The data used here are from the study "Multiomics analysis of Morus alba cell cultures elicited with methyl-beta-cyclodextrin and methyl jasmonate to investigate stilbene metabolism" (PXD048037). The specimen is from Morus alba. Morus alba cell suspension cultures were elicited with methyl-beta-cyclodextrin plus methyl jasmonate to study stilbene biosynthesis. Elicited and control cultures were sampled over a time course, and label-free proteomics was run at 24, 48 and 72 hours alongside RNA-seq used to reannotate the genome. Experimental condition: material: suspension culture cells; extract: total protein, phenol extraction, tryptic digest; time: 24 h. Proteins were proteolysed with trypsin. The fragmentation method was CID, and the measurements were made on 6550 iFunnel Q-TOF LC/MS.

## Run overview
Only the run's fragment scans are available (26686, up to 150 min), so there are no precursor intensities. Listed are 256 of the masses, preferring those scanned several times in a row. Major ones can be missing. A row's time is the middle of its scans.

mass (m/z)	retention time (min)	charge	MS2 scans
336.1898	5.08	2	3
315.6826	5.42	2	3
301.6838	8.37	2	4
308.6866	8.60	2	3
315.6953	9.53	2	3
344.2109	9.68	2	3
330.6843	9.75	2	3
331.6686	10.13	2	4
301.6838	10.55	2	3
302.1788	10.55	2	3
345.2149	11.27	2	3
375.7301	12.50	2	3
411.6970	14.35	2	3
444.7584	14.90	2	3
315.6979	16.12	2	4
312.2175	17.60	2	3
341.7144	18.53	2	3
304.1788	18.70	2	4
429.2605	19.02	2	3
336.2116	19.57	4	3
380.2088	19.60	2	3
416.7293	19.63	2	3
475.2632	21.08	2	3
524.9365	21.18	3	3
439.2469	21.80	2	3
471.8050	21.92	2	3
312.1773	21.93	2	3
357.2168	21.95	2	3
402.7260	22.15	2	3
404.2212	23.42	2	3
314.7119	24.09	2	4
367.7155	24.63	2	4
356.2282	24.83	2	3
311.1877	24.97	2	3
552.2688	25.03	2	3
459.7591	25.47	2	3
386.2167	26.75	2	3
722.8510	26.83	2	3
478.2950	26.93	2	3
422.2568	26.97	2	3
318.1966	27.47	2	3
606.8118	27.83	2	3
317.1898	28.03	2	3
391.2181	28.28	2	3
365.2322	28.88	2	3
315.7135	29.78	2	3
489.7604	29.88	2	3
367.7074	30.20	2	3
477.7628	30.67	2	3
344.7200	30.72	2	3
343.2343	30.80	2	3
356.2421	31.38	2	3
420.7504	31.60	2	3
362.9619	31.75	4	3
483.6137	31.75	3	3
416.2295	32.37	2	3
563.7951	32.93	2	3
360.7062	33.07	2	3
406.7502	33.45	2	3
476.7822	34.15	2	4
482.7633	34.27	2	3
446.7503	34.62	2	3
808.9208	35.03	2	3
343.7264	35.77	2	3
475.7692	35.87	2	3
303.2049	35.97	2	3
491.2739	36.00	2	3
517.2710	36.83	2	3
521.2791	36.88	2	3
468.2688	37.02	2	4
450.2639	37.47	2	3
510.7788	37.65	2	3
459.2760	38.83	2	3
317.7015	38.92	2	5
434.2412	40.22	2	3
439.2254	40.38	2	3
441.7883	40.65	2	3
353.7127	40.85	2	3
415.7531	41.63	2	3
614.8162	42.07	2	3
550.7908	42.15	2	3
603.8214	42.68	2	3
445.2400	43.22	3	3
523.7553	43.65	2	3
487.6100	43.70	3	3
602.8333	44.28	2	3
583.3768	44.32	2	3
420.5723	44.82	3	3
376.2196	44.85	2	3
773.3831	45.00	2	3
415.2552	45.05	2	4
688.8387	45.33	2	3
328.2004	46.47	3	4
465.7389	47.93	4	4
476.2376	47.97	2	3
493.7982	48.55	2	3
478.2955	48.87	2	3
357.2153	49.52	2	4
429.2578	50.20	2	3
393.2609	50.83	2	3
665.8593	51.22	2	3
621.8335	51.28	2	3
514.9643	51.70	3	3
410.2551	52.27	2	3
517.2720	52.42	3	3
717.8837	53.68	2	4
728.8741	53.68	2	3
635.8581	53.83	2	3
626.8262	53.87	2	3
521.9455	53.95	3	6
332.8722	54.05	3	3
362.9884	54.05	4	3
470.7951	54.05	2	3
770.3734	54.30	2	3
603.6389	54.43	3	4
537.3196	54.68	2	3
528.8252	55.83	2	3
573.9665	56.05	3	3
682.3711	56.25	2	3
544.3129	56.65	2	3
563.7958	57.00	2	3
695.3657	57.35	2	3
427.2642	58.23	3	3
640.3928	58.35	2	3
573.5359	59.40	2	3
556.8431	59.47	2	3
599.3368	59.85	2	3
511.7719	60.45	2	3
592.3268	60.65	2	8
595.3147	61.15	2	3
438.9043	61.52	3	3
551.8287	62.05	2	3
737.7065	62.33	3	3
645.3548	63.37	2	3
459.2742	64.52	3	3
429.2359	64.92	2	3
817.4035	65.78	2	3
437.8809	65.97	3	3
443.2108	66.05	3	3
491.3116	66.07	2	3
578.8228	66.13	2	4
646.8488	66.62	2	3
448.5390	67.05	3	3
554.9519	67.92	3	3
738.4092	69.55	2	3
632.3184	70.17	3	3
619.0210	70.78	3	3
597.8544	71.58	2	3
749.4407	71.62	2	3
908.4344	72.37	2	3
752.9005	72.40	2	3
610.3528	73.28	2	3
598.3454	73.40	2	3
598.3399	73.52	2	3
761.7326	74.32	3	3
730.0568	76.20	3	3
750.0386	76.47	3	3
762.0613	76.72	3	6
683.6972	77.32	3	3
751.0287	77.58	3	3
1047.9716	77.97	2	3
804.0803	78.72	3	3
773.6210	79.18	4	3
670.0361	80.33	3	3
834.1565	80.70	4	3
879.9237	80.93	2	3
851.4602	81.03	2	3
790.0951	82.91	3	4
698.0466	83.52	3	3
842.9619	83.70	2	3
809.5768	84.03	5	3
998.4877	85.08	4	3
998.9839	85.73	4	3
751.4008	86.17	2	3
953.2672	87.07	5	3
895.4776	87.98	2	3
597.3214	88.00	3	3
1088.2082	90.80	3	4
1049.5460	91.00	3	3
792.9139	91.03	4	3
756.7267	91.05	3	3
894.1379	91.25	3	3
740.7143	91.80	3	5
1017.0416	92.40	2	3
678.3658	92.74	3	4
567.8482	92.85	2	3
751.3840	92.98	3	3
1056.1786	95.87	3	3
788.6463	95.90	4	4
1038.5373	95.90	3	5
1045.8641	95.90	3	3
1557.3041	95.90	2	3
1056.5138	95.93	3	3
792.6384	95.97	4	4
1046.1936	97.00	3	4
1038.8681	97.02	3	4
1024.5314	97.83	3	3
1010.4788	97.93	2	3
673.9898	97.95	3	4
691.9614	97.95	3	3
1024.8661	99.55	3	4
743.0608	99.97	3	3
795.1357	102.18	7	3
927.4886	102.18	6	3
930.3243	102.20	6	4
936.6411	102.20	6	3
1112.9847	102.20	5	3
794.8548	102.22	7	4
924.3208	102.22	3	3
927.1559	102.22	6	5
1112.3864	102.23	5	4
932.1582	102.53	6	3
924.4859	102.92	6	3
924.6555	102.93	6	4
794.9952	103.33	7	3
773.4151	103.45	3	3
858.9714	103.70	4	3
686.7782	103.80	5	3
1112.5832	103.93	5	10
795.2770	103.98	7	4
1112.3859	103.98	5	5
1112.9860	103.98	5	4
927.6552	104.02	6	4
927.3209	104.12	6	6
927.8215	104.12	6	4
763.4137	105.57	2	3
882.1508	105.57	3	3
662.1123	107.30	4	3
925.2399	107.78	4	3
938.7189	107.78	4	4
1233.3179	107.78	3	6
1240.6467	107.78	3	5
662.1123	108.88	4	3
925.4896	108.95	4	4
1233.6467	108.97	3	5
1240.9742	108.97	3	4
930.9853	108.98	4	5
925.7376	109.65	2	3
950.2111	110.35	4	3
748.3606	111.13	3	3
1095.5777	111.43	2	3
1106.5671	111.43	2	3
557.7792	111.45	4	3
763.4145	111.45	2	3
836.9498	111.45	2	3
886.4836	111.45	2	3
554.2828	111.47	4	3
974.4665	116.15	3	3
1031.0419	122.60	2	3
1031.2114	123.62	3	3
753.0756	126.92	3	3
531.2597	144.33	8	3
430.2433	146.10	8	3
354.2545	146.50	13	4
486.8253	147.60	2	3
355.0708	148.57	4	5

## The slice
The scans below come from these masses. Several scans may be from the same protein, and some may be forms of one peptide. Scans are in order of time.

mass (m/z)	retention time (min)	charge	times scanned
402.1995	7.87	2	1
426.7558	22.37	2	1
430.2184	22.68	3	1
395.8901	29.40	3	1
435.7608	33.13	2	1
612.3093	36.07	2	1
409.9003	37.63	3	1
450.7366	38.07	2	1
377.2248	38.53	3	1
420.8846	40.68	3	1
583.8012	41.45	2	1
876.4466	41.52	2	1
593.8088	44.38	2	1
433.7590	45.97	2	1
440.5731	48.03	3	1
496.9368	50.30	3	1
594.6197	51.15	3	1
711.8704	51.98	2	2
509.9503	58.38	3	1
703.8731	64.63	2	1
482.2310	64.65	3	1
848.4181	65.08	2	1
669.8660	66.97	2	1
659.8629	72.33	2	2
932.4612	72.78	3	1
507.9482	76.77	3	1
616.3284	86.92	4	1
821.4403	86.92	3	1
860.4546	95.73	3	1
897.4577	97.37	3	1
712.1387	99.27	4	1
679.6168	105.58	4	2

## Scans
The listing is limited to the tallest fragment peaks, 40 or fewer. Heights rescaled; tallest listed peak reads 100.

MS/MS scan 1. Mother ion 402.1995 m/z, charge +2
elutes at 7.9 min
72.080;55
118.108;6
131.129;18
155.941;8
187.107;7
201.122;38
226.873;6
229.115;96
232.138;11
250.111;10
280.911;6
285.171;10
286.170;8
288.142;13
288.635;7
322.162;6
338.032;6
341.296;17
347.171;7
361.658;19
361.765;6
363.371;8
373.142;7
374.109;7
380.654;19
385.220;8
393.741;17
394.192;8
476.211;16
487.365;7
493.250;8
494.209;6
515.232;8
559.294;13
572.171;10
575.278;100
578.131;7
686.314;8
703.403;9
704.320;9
Leading candidate: VEVEDGR [near certain]
Source protein: SHSP domain-containing protein (L484_006032, W9QZV2, Morus notabilis)
Annotated peaks:
y2 +GR: 232.138
y3 +D: 347.171
y4 +E: 476.211
y5 +V: 575.278
y5++: 288.142
y6 +E: 704.320
b2 +VE: 229.115
y6-H2O: 686.314
a2: 201.122
imm(V): 72.080

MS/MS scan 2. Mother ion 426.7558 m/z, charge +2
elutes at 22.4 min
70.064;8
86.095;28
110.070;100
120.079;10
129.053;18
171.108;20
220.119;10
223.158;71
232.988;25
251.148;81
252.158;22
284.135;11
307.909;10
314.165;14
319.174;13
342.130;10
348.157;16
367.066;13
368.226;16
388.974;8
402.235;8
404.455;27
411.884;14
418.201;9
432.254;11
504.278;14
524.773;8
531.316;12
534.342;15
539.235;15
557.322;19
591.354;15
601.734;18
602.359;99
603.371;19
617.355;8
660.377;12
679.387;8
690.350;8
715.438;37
Leading candidate: HIAVLSGR [near certain]
Source protein: phosphopyruvate hydratase (L484_022084, W9SDX6, Morus notabilis)
Annotated peaks:
y3 +SGR: 319.174
y4 +L: 432.254
y5 +V: 531.316
y6 +A: 602.359
y7 +I: 715.438
b2 +HI: 251.148
b5 +AVL: 534.342
b6-H2O: 603.371
b7-H2O: 660.377
a2: 223.158
imm(L/I): 86.095
imm(H): 110.070

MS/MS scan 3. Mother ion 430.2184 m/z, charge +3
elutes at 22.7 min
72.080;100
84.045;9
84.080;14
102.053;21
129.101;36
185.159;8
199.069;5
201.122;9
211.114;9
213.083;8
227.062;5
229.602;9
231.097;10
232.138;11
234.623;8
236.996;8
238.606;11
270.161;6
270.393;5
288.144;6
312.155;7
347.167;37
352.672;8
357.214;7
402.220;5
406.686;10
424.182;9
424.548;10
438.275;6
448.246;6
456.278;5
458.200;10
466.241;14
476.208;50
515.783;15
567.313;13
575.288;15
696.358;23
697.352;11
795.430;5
Against scan 1, the neutral mass is about 485.25 Da heavier. Shared peaks include that scan's y2, y3, y4, y5 and y5++.
Leading candidate: EEVKVEVEDGR [near certain]
Source protein: SHSP domain-containing protein (L484_006032, W9QZV2, Morus notabilis)
Annotated peaks:
y2 +GR: 232.138
y3 +D: 347.167
y4 +E: 476.208
y4++: 238.606
y5 +V: 575.288
y5++: 288.144
y8++ +KVE: 466.241
y9++ +V: 515.783
y4-H2O: 458.200
y4-H2O++: 229.602
b4-H2O++: 234.623
b5-H2O: 567.313
b6-H2O: 696.358
b6-NH3: 697.352
b7-H2O: 795.430
a1: 102.053
a2: 231.097
precursor-NH3+++: 424.548
internal EVK: 357.214
internal EVKV: 456.278
imm(V): 72.080
imm(E-H2O): 84.045
imm(K-NH3): 84.080

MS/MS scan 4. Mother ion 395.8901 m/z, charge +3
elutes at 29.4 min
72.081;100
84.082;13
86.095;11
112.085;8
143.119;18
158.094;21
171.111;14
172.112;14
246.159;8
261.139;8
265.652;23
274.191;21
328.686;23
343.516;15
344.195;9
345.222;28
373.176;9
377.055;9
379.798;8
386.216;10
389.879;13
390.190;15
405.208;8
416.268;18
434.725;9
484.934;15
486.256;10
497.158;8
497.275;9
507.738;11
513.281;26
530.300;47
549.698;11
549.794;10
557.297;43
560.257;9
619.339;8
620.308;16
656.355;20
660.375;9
Leading candidate: KIEDAVNAAVR [near certain]
Source protein: phosphopyruvate hydratase (L484_022084, W9SDX6, Morus notabilis)
Annotated peaks:
y2 +VR: 274.191
y3 +A: 345.222
y4 +A: 416.268
y5 +N: 530.300
y5++: 265.652
b4: 486.256
b5 +A: 557.297
b6 +V: 656.355
b6++: 328.686
y1-NH3: 158.094
y5-NH3: 513.281
b10-H2O++: 497.275
internal AV-CO: 143.119
internal AV: 171.111
imm(V): 72.081
imm(K-NH3): 84.082
imm(L/I): 86.095

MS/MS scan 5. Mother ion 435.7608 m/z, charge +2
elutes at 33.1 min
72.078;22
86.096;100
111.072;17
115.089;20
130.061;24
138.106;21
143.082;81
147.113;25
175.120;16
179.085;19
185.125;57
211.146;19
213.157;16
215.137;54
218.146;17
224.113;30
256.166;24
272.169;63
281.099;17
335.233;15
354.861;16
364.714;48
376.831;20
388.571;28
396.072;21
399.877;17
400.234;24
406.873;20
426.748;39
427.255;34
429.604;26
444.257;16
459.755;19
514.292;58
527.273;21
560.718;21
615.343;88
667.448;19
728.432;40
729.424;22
Leading candidate: no reliable match

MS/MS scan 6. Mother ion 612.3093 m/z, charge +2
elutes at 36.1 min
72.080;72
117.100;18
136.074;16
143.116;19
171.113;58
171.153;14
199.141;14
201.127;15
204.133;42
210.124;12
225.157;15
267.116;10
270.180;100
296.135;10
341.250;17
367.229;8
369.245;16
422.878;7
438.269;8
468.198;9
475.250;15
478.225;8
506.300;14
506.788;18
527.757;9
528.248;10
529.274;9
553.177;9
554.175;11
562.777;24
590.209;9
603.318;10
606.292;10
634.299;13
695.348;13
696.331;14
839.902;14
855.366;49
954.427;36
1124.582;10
Leading candidate: VAVVC(+57.02)GYGDVGK [near certain]
Source protein: Adenosylhomocysteinase (L484_026840, W9R5W4, Morus notabilis)
Annotated peaks:
y2 +GK: 204.133
y5 +GDV: 475.250
y7 +GY: 695.348
y8 +C(+57.02): 855.366
y9 +V: 954.427
y11++ +AV: 562.777
b2 +VA: 171.113
b3 +V: 270.180
b4 +V: 369.245
b5 +C(+57.02): 529.274
a2: 143.116
imm(V): 72.080
imm(Y): 136.074

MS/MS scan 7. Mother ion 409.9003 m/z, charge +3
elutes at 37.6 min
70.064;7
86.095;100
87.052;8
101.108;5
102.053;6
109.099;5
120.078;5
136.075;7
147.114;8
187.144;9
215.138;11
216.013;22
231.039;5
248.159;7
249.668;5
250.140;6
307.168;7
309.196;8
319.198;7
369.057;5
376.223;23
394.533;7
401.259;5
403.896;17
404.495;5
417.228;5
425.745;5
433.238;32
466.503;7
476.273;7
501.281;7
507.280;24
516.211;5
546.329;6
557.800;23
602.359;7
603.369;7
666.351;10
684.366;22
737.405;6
Leading candidate: LTYLHVTQPR [near certain]
Source protein: 12-oxophytodienoate reductase 3 (L484_027367, W9R693, Morus notabilis)
Annotated peaks:
y4: 501.281
y6 +HV: 737.405
y7++ +L: 425.745
y8++ +Y: 507.280
y9++ +T: 557.800
b2 +LT: 215.138
y7-NH3++: 417.228
a2: 187.144
precursor-H2O+++: 403.896
imm(P): 70.064
imm(L/I): 86.095
imm(Y): 136.075

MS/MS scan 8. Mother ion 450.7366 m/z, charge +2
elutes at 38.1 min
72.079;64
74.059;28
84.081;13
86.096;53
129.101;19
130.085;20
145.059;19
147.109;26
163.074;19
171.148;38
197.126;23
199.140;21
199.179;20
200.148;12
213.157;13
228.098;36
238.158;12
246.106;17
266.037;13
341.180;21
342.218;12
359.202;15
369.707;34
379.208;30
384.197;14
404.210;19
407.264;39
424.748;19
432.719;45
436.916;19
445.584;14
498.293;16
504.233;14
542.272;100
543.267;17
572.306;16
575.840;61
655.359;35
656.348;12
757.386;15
Leading candidate: GSTLYGFR [very likely]
Source protein: Pyrophosphate--fructose 6-phosphate 1-phosphotransferase subunit beta (PFP-BETA, W9RHD5, Morus notabilis)
Annotated peaks:
y3 +GFR: 379.208
y4 +Y: 542.272
y5 +L: 655.359
b2 +GS: 145.059
b3 +T: 246.106
y6-H2O++: 369.707
b3-H2O: 228.098
b4-H2O: 341.180
imm(T): 74.059
imm(L/I): 86.096

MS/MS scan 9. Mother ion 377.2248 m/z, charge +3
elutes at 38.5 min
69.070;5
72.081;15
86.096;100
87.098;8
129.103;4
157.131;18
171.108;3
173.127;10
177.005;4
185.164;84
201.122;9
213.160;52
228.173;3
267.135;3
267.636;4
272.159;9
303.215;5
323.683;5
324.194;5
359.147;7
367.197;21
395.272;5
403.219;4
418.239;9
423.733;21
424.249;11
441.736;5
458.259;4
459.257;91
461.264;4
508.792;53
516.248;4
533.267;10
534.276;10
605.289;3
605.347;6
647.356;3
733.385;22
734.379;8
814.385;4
Leading candidate: IVAISLDDRK [near certain]
Source protein: inorganic diphosphatase (L484_010420, W9QRG5, Morus notabilis)
Annotated peaks:
y2 +RK: 303.215
y3 +D: 418.239
y4 +D: 533.267
y4++: 267.135
y5++ +L: 323.683
y6 +S: 733.385
y6++: 367.197
y7++ +I: 423.733
y8++ +A: 459.257
y9++ +V: 508.792
b2 +IV: 213.160
y1-H2O: 129.103
y4-NH3: 516.248
a2: 185.164
internal IS-CO: 173.127
internal IS: 201.122
internal AIS: 272.159
imm(V): 72.081
imm(L/I): 86.096
imm(L/I) M+1: 87.098

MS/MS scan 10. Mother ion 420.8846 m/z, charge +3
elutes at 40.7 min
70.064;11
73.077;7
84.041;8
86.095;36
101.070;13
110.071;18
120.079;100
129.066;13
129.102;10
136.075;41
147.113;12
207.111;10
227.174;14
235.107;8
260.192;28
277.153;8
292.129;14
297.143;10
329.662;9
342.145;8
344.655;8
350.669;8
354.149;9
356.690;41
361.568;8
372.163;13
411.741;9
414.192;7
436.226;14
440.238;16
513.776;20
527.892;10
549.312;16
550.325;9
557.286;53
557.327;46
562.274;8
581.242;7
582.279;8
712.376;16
Leading candidate: FSFHGQPAELK [near certain]
Source protein: Aconitate hydratase (L484_001993, W9RLC6, Morus notabilis)
Annotated peaks:
y1 +K: 147.113
y2 +L: 260.192
y5 +PAE: 557.327
y8++ +HGQ: 440.238
y9++ +F: 513.776
y10++ +S: 557.286
b2 +FS: 235.107
y1-H2O: 129.102
a2: 207.111
internal SFH: 372.163
imm(P): 70.064
imm(L/I): 86.095
imm(Q): 101.070
imm(H): 110.071
imm(F): 120.079

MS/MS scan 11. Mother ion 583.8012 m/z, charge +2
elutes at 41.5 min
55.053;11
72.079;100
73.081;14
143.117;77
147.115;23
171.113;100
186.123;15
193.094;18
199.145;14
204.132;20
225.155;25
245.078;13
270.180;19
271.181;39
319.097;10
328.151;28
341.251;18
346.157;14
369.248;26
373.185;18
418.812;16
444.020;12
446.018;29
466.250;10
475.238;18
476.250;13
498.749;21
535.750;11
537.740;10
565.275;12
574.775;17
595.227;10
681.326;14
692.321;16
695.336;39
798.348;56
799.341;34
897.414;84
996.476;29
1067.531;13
Compared with scan 6, the neutral mass is about 57.02 Da lighter. Recurring here: scan 6's b2, b3, b4, y2 and y7. Shifted by that mass: that scan's y8 to 798.348, y9 to 897.414.
Leading candidate: VAVVCGYGDVGK [near certain]
Source protein: Adenosylhomocysteinase (L484_026840, W9R5W4, Morus notabilis)
Annotated peaks:
y1 +K: 147.115
y2 +G: 204.132
y7: 695.336
y8 +C: 798.348
y9 +V: 897.414
y10 +V: 996.476
y10++: 498.749
y11 +A: 1067.531
b2 +VA: 171.113
b3 +V: 270.180
b4 +V: 369.248
y2-H2O: 186.123
a2: 143.117
internal VV: 199.145
imm(V): 72.079
imm(V) M+1: 73.081

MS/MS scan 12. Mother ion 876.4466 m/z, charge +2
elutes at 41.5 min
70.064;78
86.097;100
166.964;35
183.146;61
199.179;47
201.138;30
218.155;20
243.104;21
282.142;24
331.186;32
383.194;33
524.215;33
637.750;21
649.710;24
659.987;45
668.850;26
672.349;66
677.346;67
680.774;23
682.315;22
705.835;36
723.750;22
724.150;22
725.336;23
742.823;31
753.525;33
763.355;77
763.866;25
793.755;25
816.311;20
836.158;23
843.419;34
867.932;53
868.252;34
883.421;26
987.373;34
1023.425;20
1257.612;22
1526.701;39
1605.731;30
Leading candidate: not identified

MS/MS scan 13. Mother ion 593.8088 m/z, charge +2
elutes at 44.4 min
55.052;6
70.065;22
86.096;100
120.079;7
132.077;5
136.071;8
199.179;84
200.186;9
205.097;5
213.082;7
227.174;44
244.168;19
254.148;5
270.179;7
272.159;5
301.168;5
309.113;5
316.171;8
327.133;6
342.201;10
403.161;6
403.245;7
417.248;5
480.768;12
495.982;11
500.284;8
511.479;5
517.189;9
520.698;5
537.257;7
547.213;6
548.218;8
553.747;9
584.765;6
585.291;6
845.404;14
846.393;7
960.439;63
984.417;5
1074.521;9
Leading candidate: IIDWENTAPK [very likely]
Source protein: Aconitate hydratase (L484_001993, W9RLC6, Morus notabilis)
Annotated peaks:
y2 +PK: 244.168
y7: 845.404
y8 +D: 960.439
y9++ +I: 537.257
b2 +II: 227.174
b3 +D: 342.201
a2: 199.179
precursor-NH3++: 585.291
imm(P): 70.065
imm(L/I): 86.096

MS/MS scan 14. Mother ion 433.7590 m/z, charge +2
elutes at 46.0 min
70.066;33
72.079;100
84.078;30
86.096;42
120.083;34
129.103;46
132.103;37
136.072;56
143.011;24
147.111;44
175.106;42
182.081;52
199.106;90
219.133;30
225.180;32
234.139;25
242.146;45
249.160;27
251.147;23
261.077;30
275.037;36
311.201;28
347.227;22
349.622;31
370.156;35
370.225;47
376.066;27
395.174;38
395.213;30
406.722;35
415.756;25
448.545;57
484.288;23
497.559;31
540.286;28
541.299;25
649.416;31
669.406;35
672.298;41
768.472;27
Leading candidate: (+27.99)-VAALHLSK [very likely]
Source protein: Adenosylhomocysteinase (L484_026840, W9R5W4, Morus notabilis)
Annotated peaks:
y1 +K: 147.111
y2 +S: 234.139
y3 +L: 347.227
y4 +H: 484.288
y7++ +AAL: 370.225
b2 +(+27.99)-VA: 199.106
y1-H2O: 129.103
a3: 242.146
imm(V): 72.079
imm(L/I): 86.096

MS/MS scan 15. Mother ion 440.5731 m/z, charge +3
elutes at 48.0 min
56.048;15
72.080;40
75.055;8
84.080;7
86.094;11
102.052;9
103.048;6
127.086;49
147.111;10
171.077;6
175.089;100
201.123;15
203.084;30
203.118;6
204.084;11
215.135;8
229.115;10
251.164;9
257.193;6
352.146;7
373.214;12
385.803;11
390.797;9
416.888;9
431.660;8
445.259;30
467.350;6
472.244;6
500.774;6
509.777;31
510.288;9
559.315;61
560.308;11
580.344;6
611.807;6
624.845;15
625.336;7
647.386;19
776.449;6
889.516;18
Leading candidate: AMVELEGAPFKK [near certain]
Source protein: Pyrophosphate--fructose 6-phosphate 1-phosphotransferase subunit beta (PFP-BETA, W9RHD5, Morus notabilis)
Annotated peaks:
y1 +K: 147.111
y6: 647.386
y8 +LE: 889.516
y8++: 445.259
y9++ +E: 509.777
y10++ +V: 559.315
y10+++: 373.214
y11++ +M: 624.845
b2 +AM: 203.084
y9-H2O++: 500.774
a2: 175.089
internal VE-CO: 201.123
internal VE: 229.115
imm(V): 72.080
imm(K-NH3): 84.080
imm(L/I): 86.094

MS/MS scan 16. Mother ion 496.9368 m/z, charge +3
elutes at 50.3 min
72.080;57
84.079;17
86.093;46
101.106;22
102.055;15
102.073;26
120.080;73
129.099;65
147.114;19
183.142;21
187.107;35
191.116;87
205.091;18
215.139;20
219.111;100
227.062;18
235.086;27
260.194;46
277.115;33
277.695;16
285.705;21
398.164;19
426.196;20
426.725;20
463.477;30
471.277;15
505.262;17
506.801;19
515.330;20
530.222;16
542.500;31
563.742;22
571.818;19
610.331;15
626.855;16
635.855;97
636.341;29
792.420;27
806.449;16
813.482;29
Leading candidate: AFEEAKPVIEDLK [toss-up]
Source protein: Dienelactone hydrolase domain-containing protein (L484_010042, W9RWJ6, Morus notabilis), if the peptide is right
Annotated peaks:
y1 +K: 147.114
y2 +L: 260.194
y7: 813.482
y9++ +AK: 506.801
y11++ +EE: 635.855
b2 +AF: 219.111
b5-H2O: 530.222
a2: 191.116
imm(V): 72.080
imm(K): 101.106
imm(E): 102.055
imm(F): 120.080

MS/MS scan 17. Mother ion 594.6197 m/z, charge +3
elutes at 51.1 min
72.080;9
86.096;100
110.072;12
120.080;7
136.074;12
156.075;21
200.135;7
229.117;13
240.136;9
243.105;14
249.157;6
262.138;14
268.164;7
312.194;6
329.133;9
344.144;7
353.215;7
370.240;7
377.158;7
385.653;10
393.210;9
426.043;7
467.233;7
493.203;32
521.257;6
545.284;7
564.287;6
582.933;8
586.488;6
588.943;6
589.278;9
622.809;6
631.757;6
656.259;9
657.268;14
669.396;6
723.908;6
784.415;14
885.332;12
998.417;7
Leading candidate: none found

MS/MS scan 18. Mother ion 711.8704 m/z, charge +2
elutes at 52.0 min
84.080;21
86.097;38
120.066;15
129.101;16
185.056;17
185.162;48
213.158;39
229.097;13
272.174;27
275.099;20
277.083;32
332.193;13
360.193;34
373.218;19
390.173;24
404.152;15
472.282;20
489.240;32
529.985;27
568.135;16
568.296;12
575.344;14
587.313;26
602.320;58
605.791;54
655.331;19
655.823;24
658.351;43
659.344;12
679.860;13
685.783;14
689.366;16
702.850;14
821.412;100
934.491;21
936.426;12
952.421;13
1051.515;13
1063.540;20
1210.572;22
Leading candidate: IVM(+15.99)ELYADVTPR [near certain]
Source protein: Peptidyl-prolyl cis-trans isomerase (L484_016063, W9RZB7, Morus notabilis)
Annotated peaks:
y2 +PR: 272.174
y3 +T: 373.218
y4 +V: 472.282
y5 +D: 587.313
y6 +A: 658.351
y7 +Y: 821.412
y8 +L: 934.491
y9 +E: 1063.540
y10 +M(+15.99): 1210.572
y10++: 605.791
y11++ +V: 655.331
b2 +IV: 213.158
b3 +M(+15.99): 360.193
b4 +E: 489.240
b5 +L: 602.320
a2: 185.162
internal M(+15.99)E: 277.083
imm(L/I): 86.097

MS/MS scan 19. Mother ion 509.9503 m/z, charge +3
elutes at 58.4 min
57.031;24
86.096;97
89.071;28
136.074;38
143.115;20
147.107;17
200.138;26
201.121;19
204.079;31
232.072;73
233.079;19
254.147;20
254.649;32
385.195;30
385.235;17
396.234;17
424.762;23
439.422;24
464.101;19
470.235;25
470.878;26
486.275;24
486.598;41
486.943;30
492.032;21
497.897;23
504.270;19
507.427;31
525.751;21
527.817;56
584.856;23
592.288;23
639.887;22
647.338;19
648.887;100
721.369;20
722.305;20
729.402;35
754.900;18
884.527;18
Leading candidate: AC(+57.02)ELGLQVKPWVK [very likely]
Source protein: Aconitate hydratase (L484_001993, W9RLC6, Morus notabilis)
Annotated peaks:
y7: 884.527
y9++ +GL: 527.817
y11++ +EL: 648.887
y12+++ +C(+57.02): 486.275
b2 +AC(+57.02): 232.072
y11-H2O++: 639.887
a2: 204.079
precursor-NH3+++: 504.270
imm(L/I): 86.096

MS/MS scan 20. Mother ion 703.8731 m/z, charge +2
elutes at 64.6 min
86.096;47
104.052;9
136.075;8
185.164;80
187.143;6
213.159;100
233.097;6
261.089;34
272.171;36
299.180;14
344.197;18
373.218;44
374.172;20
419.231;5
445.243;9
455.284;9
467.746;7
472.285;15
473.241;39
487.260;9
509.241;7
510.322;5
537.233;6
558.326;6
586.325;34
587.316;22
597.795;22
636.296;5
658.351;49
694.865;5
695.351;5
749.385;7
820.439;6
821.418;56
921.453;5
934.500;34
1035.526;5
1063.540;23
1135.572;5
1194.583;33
Compared with scan 18, the neutral mass is about 15.99 Da lighter. Shared peaks include that scan's y2, y3, y4, y5, y6, y7, y8 and y9. Shifted by that mass, divided by the ion's charge: scan 18's b3 to 344.197, b4 to 473.241, b5 to 586.325, y10 to 1194.583, y10++ to 597.795.
Leading candidate: IVMELYADVTPR [near certain]
Source protein: Peptidyl-prolyl cis-trans isomerase (L484_016063, W9RZB7, Morus notabilis)
Annotated peaks:
y2 +PR: 272.171
y3 +T: 373.218
y4 +V: 472.285
y5 +D: 587.316
y6 +A: 658.351
y7 +Y: 821.418
y8 +L: 934.500
y8++: 467.746
y9 +E: 1063.540
y10 +M: 1194.583
y10++: 597.795
b2 +IV: 213.159
b3 +M: 344.197
b4 +E: 473.241
b5 +L: 586.325
b6 +Y: 749.385
b7 +A: 820.439
b10 +DVT: 1135.572
a2: 185.164
precursor-H2O++: 694.865
precursor-NH3++: 695.351
internal ME-CO: 233.097
internal ME: 261.089
internal MEL: 374.172
internal MELY: 537.233
imm(L/I): 86.096
imm(M): 104.052
imm(Y): 136.075

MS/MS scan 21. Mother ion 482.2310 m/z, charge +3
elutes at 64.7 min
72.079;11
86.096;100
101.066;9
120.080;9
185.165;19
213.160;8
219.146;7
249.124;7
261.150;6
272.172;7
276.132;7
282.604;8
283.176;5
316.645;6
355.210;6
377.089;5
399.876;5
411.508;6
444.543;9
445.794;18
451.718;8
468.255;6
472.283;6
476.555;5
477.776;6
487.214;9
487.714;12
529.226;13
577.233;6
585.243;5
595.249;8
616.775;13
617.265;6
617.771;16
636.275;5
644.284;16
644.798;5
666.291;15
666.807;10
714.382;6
Leading candidate: unknown

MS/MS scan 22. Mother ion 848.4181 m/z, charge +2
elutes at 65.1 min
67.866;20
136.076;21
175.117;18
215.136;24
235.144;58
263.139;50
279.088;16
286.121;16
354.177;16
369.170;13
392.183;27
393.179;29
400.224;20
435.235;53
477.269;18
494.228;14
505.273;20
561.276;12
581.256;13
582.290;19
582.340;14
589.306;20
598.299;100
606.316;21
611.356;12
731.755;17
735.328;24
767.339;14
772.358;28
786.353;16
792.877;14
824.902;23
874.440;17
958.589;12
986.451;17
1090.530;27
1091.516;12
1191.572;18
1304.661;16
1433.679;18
Leading candidate: YVELTSEYIYPYR [near certain]
Source protein: Pyrophosphate--fructose 6-phosphate 1-phosphotransferase subunit beta (PFP-BETA, W9RHD5, Morus notabilis)
Annotated peaks:
y1 +R: 175.117
y3 +PY: 435.235
y4 +Y: 598.299
y6 +YI: 874.440
y8 +SE: 1090.530
y9 +T: 1191.572
y10 +L: 1304.661
y11 +E: 1433.679
b2 +YV: 263.139
b3 +E: 392.183
b4 +L: 505.273
b5 +T: 606.316
y7-NH3: 986.451
a2: 235.144
a4: 477.269
imm(Y): 136.076

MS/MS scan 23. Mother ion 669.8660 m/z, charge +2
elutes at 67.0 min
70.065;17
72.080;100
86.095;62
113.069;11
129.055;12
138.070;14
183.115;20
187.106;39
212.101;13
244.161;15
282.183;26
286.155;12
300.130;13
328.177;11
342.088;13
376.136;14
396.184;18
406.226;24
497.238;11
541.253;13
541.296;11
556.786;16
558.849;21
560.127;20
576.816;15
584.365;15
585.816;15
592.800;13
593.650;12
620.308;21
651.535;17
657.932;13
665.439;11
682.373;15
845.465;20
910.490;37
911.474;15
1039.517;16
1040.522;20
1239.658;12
Leading candidate: VSLEDLYLGTTK [near certain]
Source protein: a variant or close relative of DnaJ-like protein (L484_012593, W9QKT3, Morus notabilis)
Annotated peaks:
y4: 406.226
y6 +YL: 682.373
y8 +DL: 910.490
y9 +E: 1039.517
y10++ +L: 576.816
y11 +S: 1239.658
b2 +VS: 187.106
b3-H2O: 282.183
imm(V): 72.080
imm(L/I): 86.095
y9 M+1: 1040.522

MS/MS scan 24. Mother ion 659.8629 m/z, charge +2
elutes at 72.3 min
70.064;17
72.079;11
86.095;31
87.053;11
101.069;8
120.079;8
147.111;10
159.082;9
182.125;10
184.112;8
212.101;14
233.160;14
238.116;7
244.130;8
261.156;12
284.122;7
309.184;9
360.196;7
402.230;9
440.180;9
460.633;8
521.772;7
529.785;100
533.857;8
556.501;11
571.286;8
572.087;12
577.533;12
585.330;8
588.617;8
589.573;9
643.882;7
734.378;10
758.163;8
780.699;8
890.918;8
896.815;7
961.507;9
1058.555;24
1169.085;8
Leading candidate: LFPNLFGQPSAK [very likely]
Source protein: Pyrophosphate--fructose 6-phosphate 1-phosphotransferase subunit beta (PFP-BETA, W9RHD5, Morus notabilis)
Annotated peaks:
y1 +K: 147.111
y4 +PSA: 402.230
y7 +FGQ: 734.378
y9 +NL: 961.507
y10 +P: 1058.555
y10++: 529.785
b2 +LF: 261.156
b5 +PNL: 585.330
a2: 233.160
internal PN: 212.101
imm(P): 70.064
imm(L/I): 86.095
imm(Q): 101.069
imm(F): 120.079

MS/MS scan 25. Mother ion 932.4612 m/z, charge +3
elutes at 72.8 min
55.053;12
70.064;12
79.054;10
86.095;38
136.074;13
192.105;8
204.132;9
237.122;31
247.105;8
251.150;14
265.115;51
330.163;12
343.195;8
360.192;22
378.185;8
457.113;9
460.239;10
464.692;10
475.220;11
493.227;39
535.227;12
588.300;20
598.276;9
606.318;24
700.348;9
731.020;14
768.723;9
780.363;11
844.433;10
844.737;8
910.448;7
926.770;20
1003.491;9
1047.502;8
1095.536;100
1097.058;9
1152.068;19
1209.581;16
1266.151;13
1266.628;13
Leading candidate: YTIDLPSSVSEIKPGQDVTMVTDDGK [very likely]
Source protein: a variant or close relative of Aconitate hydratase (L484_001993, W9RLC6, Morus notabilis)
Annotated peaks:
y2 +GK: 204.132
y5 +TDD: 535.227
y17++: 910.448
y19++ +SV: 1003.491
y21++ +PS: 1095.536
y22++ +L: 1152.068
y23++ +D: 1209.581
y24++ +I: 1266.151
b2 +YT: 265.115
b4 +ID: 493.227
b5 +L: 606.318
b2-H2O: 247.105
b3-H2O: 360.192
b4-H2O: 475.220
b5-H2O: 588.300
a2: 237.122
precursor-NH3+++: 926.770
internal TID: 330.163
internal PGQDVT: 598.276
imm(P): 70.064
imm(L/I): 86.095
imm(Y): 136.074

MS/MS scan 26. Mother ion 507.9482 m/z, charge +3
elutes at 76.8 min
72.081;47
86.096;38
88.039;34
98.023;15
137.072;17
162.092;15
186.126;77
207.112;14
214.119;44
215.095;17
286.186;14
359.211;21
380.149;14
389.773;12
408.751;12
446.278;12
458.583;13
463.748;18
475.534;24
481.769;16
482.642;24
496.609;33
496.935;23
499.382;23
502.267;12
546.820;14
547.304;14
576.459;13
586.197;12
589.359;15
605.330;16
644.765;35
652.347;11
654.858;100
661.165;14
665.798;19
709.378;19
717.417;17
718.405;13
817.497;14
Leading candidate: NVTDYIVDIVSKR [very likely]
Source protein: Pyrophosphate--fructose 6-phosphate 1-phosphotransferase subunit beta (PFP-BETA, W9RHD5, Morus notabilis)
Annotated peaks:
y6: 717.417
y6++: 359.211
y7++ +V: 408.751
y9++ +YI: 546.820
y11++ +TD: 654.858
b2 +NV: 214.119
y2-NH3: 286.186
a2: 186.126
precursor-NH3+++: 502.267
imm(V): 72.081
imm(L/I): 86.096
imm(D): 88.039

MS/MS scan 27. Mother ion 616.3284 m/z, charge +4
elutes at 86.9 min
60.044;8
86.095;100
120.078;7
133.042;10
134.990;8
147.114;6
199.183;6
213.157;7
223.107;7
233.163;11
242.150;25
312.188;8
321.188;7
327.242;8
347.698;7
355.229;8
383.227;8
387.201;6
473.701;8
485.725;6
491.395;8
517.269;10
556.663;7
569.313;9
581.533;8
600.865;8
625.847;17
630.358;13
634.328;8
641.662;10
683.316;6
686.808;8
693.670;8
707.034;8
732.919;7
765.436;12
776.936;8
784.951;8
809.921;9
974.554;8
Leading candidate: GALIANPNC(+57.02)STIIC(+57.02)LVAATPLHR [very likely]
Source protein: aspartate-semialdehyde dehydrogenase (L484_005522, W9R0S2, Morus notabilis)
Annotated peaks:
y5++: 312.188
y6++ +A: 347.698
y7 +A: 765.436
y7++: 383.227
y10++ +C(+57.02)LV: 569.313
y11++ +I: 625.847
y13++ +TI: 732.919
y17+++: 641.662
b3 +GAL: 242.150
b4 +I: 355.229
imm(S): 60.044
imm(L/I): 86.095
imm(C(cam)): 133.042

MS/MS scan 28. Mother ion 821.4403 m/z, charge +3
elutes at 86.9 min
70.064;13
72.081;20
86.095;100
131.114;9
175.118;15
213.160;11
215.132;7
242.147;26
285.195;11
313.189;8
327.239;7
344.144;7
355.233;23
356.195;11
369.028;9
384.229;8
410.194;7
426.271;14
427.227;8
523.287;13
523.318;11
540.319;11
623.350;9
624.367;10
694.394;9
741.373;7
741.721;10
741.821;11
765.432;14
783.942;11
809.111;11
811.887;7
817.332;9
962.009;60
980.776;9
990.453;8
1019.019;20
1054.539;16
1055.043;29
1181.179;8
The same neutral mass as scan 27, at another charge and at about the same time. Shared peaks include that scan's b3, b4 and y7.
Leading candidate: GALIANPNC(+57.02)STIIC(+57.02)LVAATPLHR [very likely]
Source protein: aspartate-semialdehyde dehydrogenase (L484_005522, W9R0S2, Morus notabilis)
Annotated peaks:
y1 +R: 175.118
y5: 623.350
y6 +A: 694.394
y7 +A: 765.432
y17++: 962.009
y18++ +N: 1019.019
y19++ +A: 1054.539
b3 +GAL: 242.147
b4 +I: 355.233
b5 +A: 426.271
b6 +N: 540.319
b6-NH3: 523.287
a4: 327.239
internal LV: 213.160
imm(P): 70.064
imm(V): 72.081
imm(L/I): 86.095
y19++ M+1: 1055.043

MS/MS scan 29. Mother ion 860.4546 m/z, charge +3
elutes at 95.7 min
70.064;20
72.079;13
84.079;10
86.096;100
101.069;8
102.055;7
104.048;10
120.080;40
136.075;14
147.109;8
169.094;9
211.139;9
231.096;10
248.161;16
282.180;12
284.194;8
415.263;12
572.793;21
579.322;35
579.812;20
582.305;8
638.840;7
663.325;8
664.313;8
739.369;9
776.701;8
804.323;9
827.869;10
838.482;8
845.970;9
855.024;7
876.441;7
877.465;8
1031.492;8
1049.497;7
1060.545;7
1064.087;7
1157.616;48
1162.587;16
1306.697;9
Leading candidate: LYQMQINGTLLFPAINVNDSVTK [very likely]
Source protein: Adenosylhomocysteinase (L484_026840, W9R5W4, Morus notabilis)
Annotated peaks:
y2 +TK: 248.161
y6: 663.325
y8 +NV: 876.441
y10 +AI: 1060.545
y11 +P: 1157.616
y11++: 579.322
b5: 664.313
b9: 1049.497
b10 +L: 1162.587
b9-H2O: 1031.492
internal PAI: 282.180
imm(P): 70.064
imm(V): 72.079
imm(L/I): 86.096
imm(Q): 101.069
imm(F): 120.080
imm(Y): 136.075

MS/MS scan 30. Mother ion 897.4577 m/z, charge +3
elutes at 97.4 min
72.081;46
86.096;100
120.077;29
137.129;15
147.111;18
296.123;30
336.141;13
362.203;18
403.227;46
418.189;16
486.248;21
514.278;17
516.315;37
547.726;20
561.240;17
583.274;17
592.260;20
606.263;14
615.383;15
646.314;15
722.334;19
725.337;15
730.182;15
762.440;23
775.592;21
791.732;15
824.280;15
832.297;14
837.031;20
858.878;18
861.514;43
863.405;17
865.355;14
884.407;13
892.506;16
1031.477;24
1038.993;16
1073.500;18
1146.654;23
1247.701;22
Leading candidate: ITFPGEADEAPDTVTGDIVFVLQQK [very likely]
Source protein: DnaJ-like protein (L484_012593, W9QKT3, Morus notabilis)
Annotated peaks:
y1 +K: 147.111
y3 +QQ: 403.227
y4 +L: 516.315
y5 +V: 615.383
y6 +F: 762.440
y7 +V: 861.514
y10 +GDI: 1146.654
y11 +T: 1247.701
b3 +ITF: 362.203
b10: 1031.477
imm(V): 72.081
imm(L/I): 86.096

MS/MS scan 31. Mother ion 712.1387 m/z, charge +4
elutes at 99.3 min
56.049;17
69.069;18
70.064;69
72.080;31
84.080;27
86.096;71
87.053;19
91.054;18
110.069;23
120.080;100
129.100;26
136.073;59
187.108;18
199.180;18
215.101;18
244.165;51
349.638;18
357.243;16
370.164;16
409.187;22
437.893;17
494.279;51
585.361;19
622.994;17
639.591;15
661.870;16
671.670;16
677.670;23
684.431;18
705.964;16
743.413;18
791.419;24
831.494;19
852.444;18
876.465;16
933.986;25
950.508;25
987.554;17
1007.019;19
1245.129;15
Leading candidate: KVSPWHDIPLHLGDGVFNFVVEIPK at M+2 [very likely]
Source protein: inorganic diphosphatase (L484_010420, W9QRG5, Morus notabilis)
Annotated peaks:
y2 +PK: 244.165
y3 +I: 357.243
y5 +VE: 585.361
y6 +V: 684.431
y7 +F: 831.494
b13+++: 494.279
b16++ +DGV: 876.465
b18++ +FN: 1007.019
internal VS: 187.108
internal FNF: 409.187
imm(P): 70.064
imm(V): 72.080
imm(K-NH3): 84.080
imm(L/I): 86.096
imm(H): 110.069
imm(F): 120.080

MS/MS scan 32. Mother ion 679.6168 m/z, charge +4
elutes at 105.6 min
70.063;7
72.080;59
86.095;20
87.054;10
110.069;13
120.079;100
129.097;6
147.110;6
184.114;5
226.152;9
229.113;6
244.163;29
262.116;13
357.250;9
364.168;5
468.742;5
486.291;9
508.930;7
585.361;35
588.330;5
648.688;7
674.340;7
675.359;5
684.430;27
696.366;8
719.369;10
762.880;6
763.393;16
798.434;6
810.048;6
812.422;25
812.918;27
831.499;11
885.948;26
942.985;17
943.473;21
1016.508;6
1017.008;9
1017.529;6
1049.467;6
Leading candidate: VSPWHDIPLHLGDGVFNFVVEIPK [very likely]
Source protein: inorganic diphosphatase (L484_010420, W9QRG5, Morus notabilis)
Annotated peaks:
y1 +K: 147.110
y2 +P: 244.163
y3 +I: 357.250
y4 +E: 486.291
y5 +V: 585.361
y6 +V: 684.430
y7 +F: 831.499
b14++: 762.880
b14+++: 508.930
b15++ +V: 812.422
b16++ +F: 885.948
b17++ +N: 942.985
b18++ +F: 1016.508
precursor-NH3++++: 675.359
internal FN: 262.116
imm(P): 70.063
imm(V): 72.080
imm(L/I): 86.095
imm(N): 87.054
imm(H): 110.069
imm(F): 120.079
b15++ M+1: 812.918
b18++ M+1: 1017.008

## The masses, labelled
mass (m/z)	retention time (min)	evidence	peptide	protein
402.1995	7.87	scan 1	VEVEDGR	SHSP domain-containing protein (W9QZV2)
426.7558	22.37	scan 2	HIAVLSGR	phosphopyruvate hydratase (W9SDX6)
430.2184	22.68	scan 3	EEVKVEVEDGR	SHSP domain-containing protein (W9QZV2)
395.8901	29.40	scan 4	KIEDAVNAAVR	phosphopyruvate hydratase (W9SDX6)
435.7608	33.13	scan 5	no label	-
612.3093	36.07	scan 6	VAVVC(+57.02)GYGDVGK	Adenosylhomocysteinase (W9R5W4)
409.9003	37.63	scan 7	LTYLHVTQPR	12-oxophytodienoate reductase 3 (W9R693)
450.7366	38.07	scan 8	GSTLYGFR	PFP-BETA
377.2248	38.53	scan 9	IVAISLDDRK	inorganic diphosphatase (W9QRG5)
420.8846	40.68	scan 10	FSFHGQPAELK	Aconitate hydratase (W9RLC6)
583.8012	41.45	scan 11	VAVVCGYGDVGK	Adenosylhomocysteinase (W9R5W4)
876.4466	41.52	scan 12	no label	-
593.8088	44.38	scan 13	IIDWENTAPK	Aconitate hydratase (W9RLC6)
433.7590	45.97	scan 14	(+27.99)-VAALHLSK	Adenosylhomocysteinase (W9R5W4)
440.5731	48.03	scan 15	AMVELEGAPFKK	PFP-BETA
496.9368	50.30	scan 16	AFEEAKPVIEDLK (uncertain)	Dienelactone hydrolase domain-containing protein (W9RWJ6), if the peptide is right
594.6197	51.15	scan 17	no label	-
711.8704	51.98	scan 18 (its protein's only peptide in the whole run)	IVM(+15.99)ELYADVTPR	Peptidyl-prolyl cis-trans isomerase (W9RZB7) (rests on one peptide)
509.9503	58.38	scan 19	AC(+57.02)ELGLQVKPWVK	Aconitate hydratase (W9RLC6)
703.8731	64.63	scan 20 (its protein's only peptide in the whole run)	IVMELYADVTPR	Peptidyl-prolyl cis-trans isomerase (W9RZB7) (rests on one peptide)
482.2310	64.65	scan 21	no label	-
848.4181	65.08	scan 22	YVELTSEYIYPYR	PFP-BETA
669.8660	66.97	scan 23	VSLEDLYLGTTK	a variant or close relative of DnaJ-like protein (W9QKT3)
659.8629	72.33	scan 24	LFPNLFGQPSAK	PFP-BETA
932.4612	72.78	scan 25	YTIDLPSSVSEIKPGQDVTMVTDDGK	a variant or close relative of Aconitate hydratase (W9RLC6)
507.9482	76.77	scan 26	NVTDYIVDIVSKR	PFP-BETA
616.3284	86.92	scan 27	GALIANPNC(+57.02)STIIC(+57.02)LVAATPLHR	aspartate-semialdehyde dehydrogenase (W9R0S2)
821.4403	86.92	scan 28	GALIANPNC(+57.02)STIIC(+57.02)LVAATPLHR	aspartate-semialdehyde dehydrogenase (W9R0S2)
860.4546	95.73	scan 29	LYQMQINGTLLFPAINVNDSVTK	Adenosylhomocysteinase (W9R5W4)
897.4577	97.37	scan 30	ITFPGEADEAPDTVTGDIVFVLQQK	DnaJ-like protein (W9QKT3)
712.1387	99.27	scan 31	KVSPWHDIPLHLGDGVFNFVVEIPK at M+2	inorganic diphosphatase (W9QRG5)
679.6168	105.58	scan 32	VSPWHDIPLHLGDGVFNFVVEIPK	inorganic diphosphatase (W9QRG5)

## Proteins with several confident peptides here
- Scans 1 and 3: 2 peptides of SHSP domain-containing protein (L484_006032, W9QZV2, Morus notabilis). These scans cover residues 64-74 of its 148 residues.
- Scans 2 and 4: 2 peptides of phosphopyruvate hydratase (L484_022084, W9SDX6, Morus notabilis). These scans cover residues 15-25 and 175-182 of its 478 residues.
- Scans 6, 11, 14 and 29: 3 peptides of Adenosylhomocysteinase (L484_026840, W9R5W4, Morus notabilis). These scans cover residues 213-235, 264-275 and 447-454 of its 485 residues.
- Scans 8, 15, 22, 24 and 26: 5 peptides of Pyrophosphate--fructose 6-phosphate 1-phosphotransferase subunit beta (PFP-BETA, W9RHD5, Morus notabilis). These scans cover residues 70-81, 125-132, 143-155, 307-319 and 512-523 of its 565 residues.
- Scans 9, 31 and 32: 3 peptides of inorganic diphosphatase (L484_010420, W9QRG5, Morus notabilis). These scans cover residues 82-106 and 206-215 of its 297 residues.
- Scans 10, 13, 19 and 25: 4 peptides of Aconitate hydratase (L484_001993, W9RLC6, Morus notabilis) or of its close relatives.
- Scans 23 and 30: 2 peptides of DnaJ-like protein (L484_012593, W9QKT3, Morus notabilis) or of its close relatives.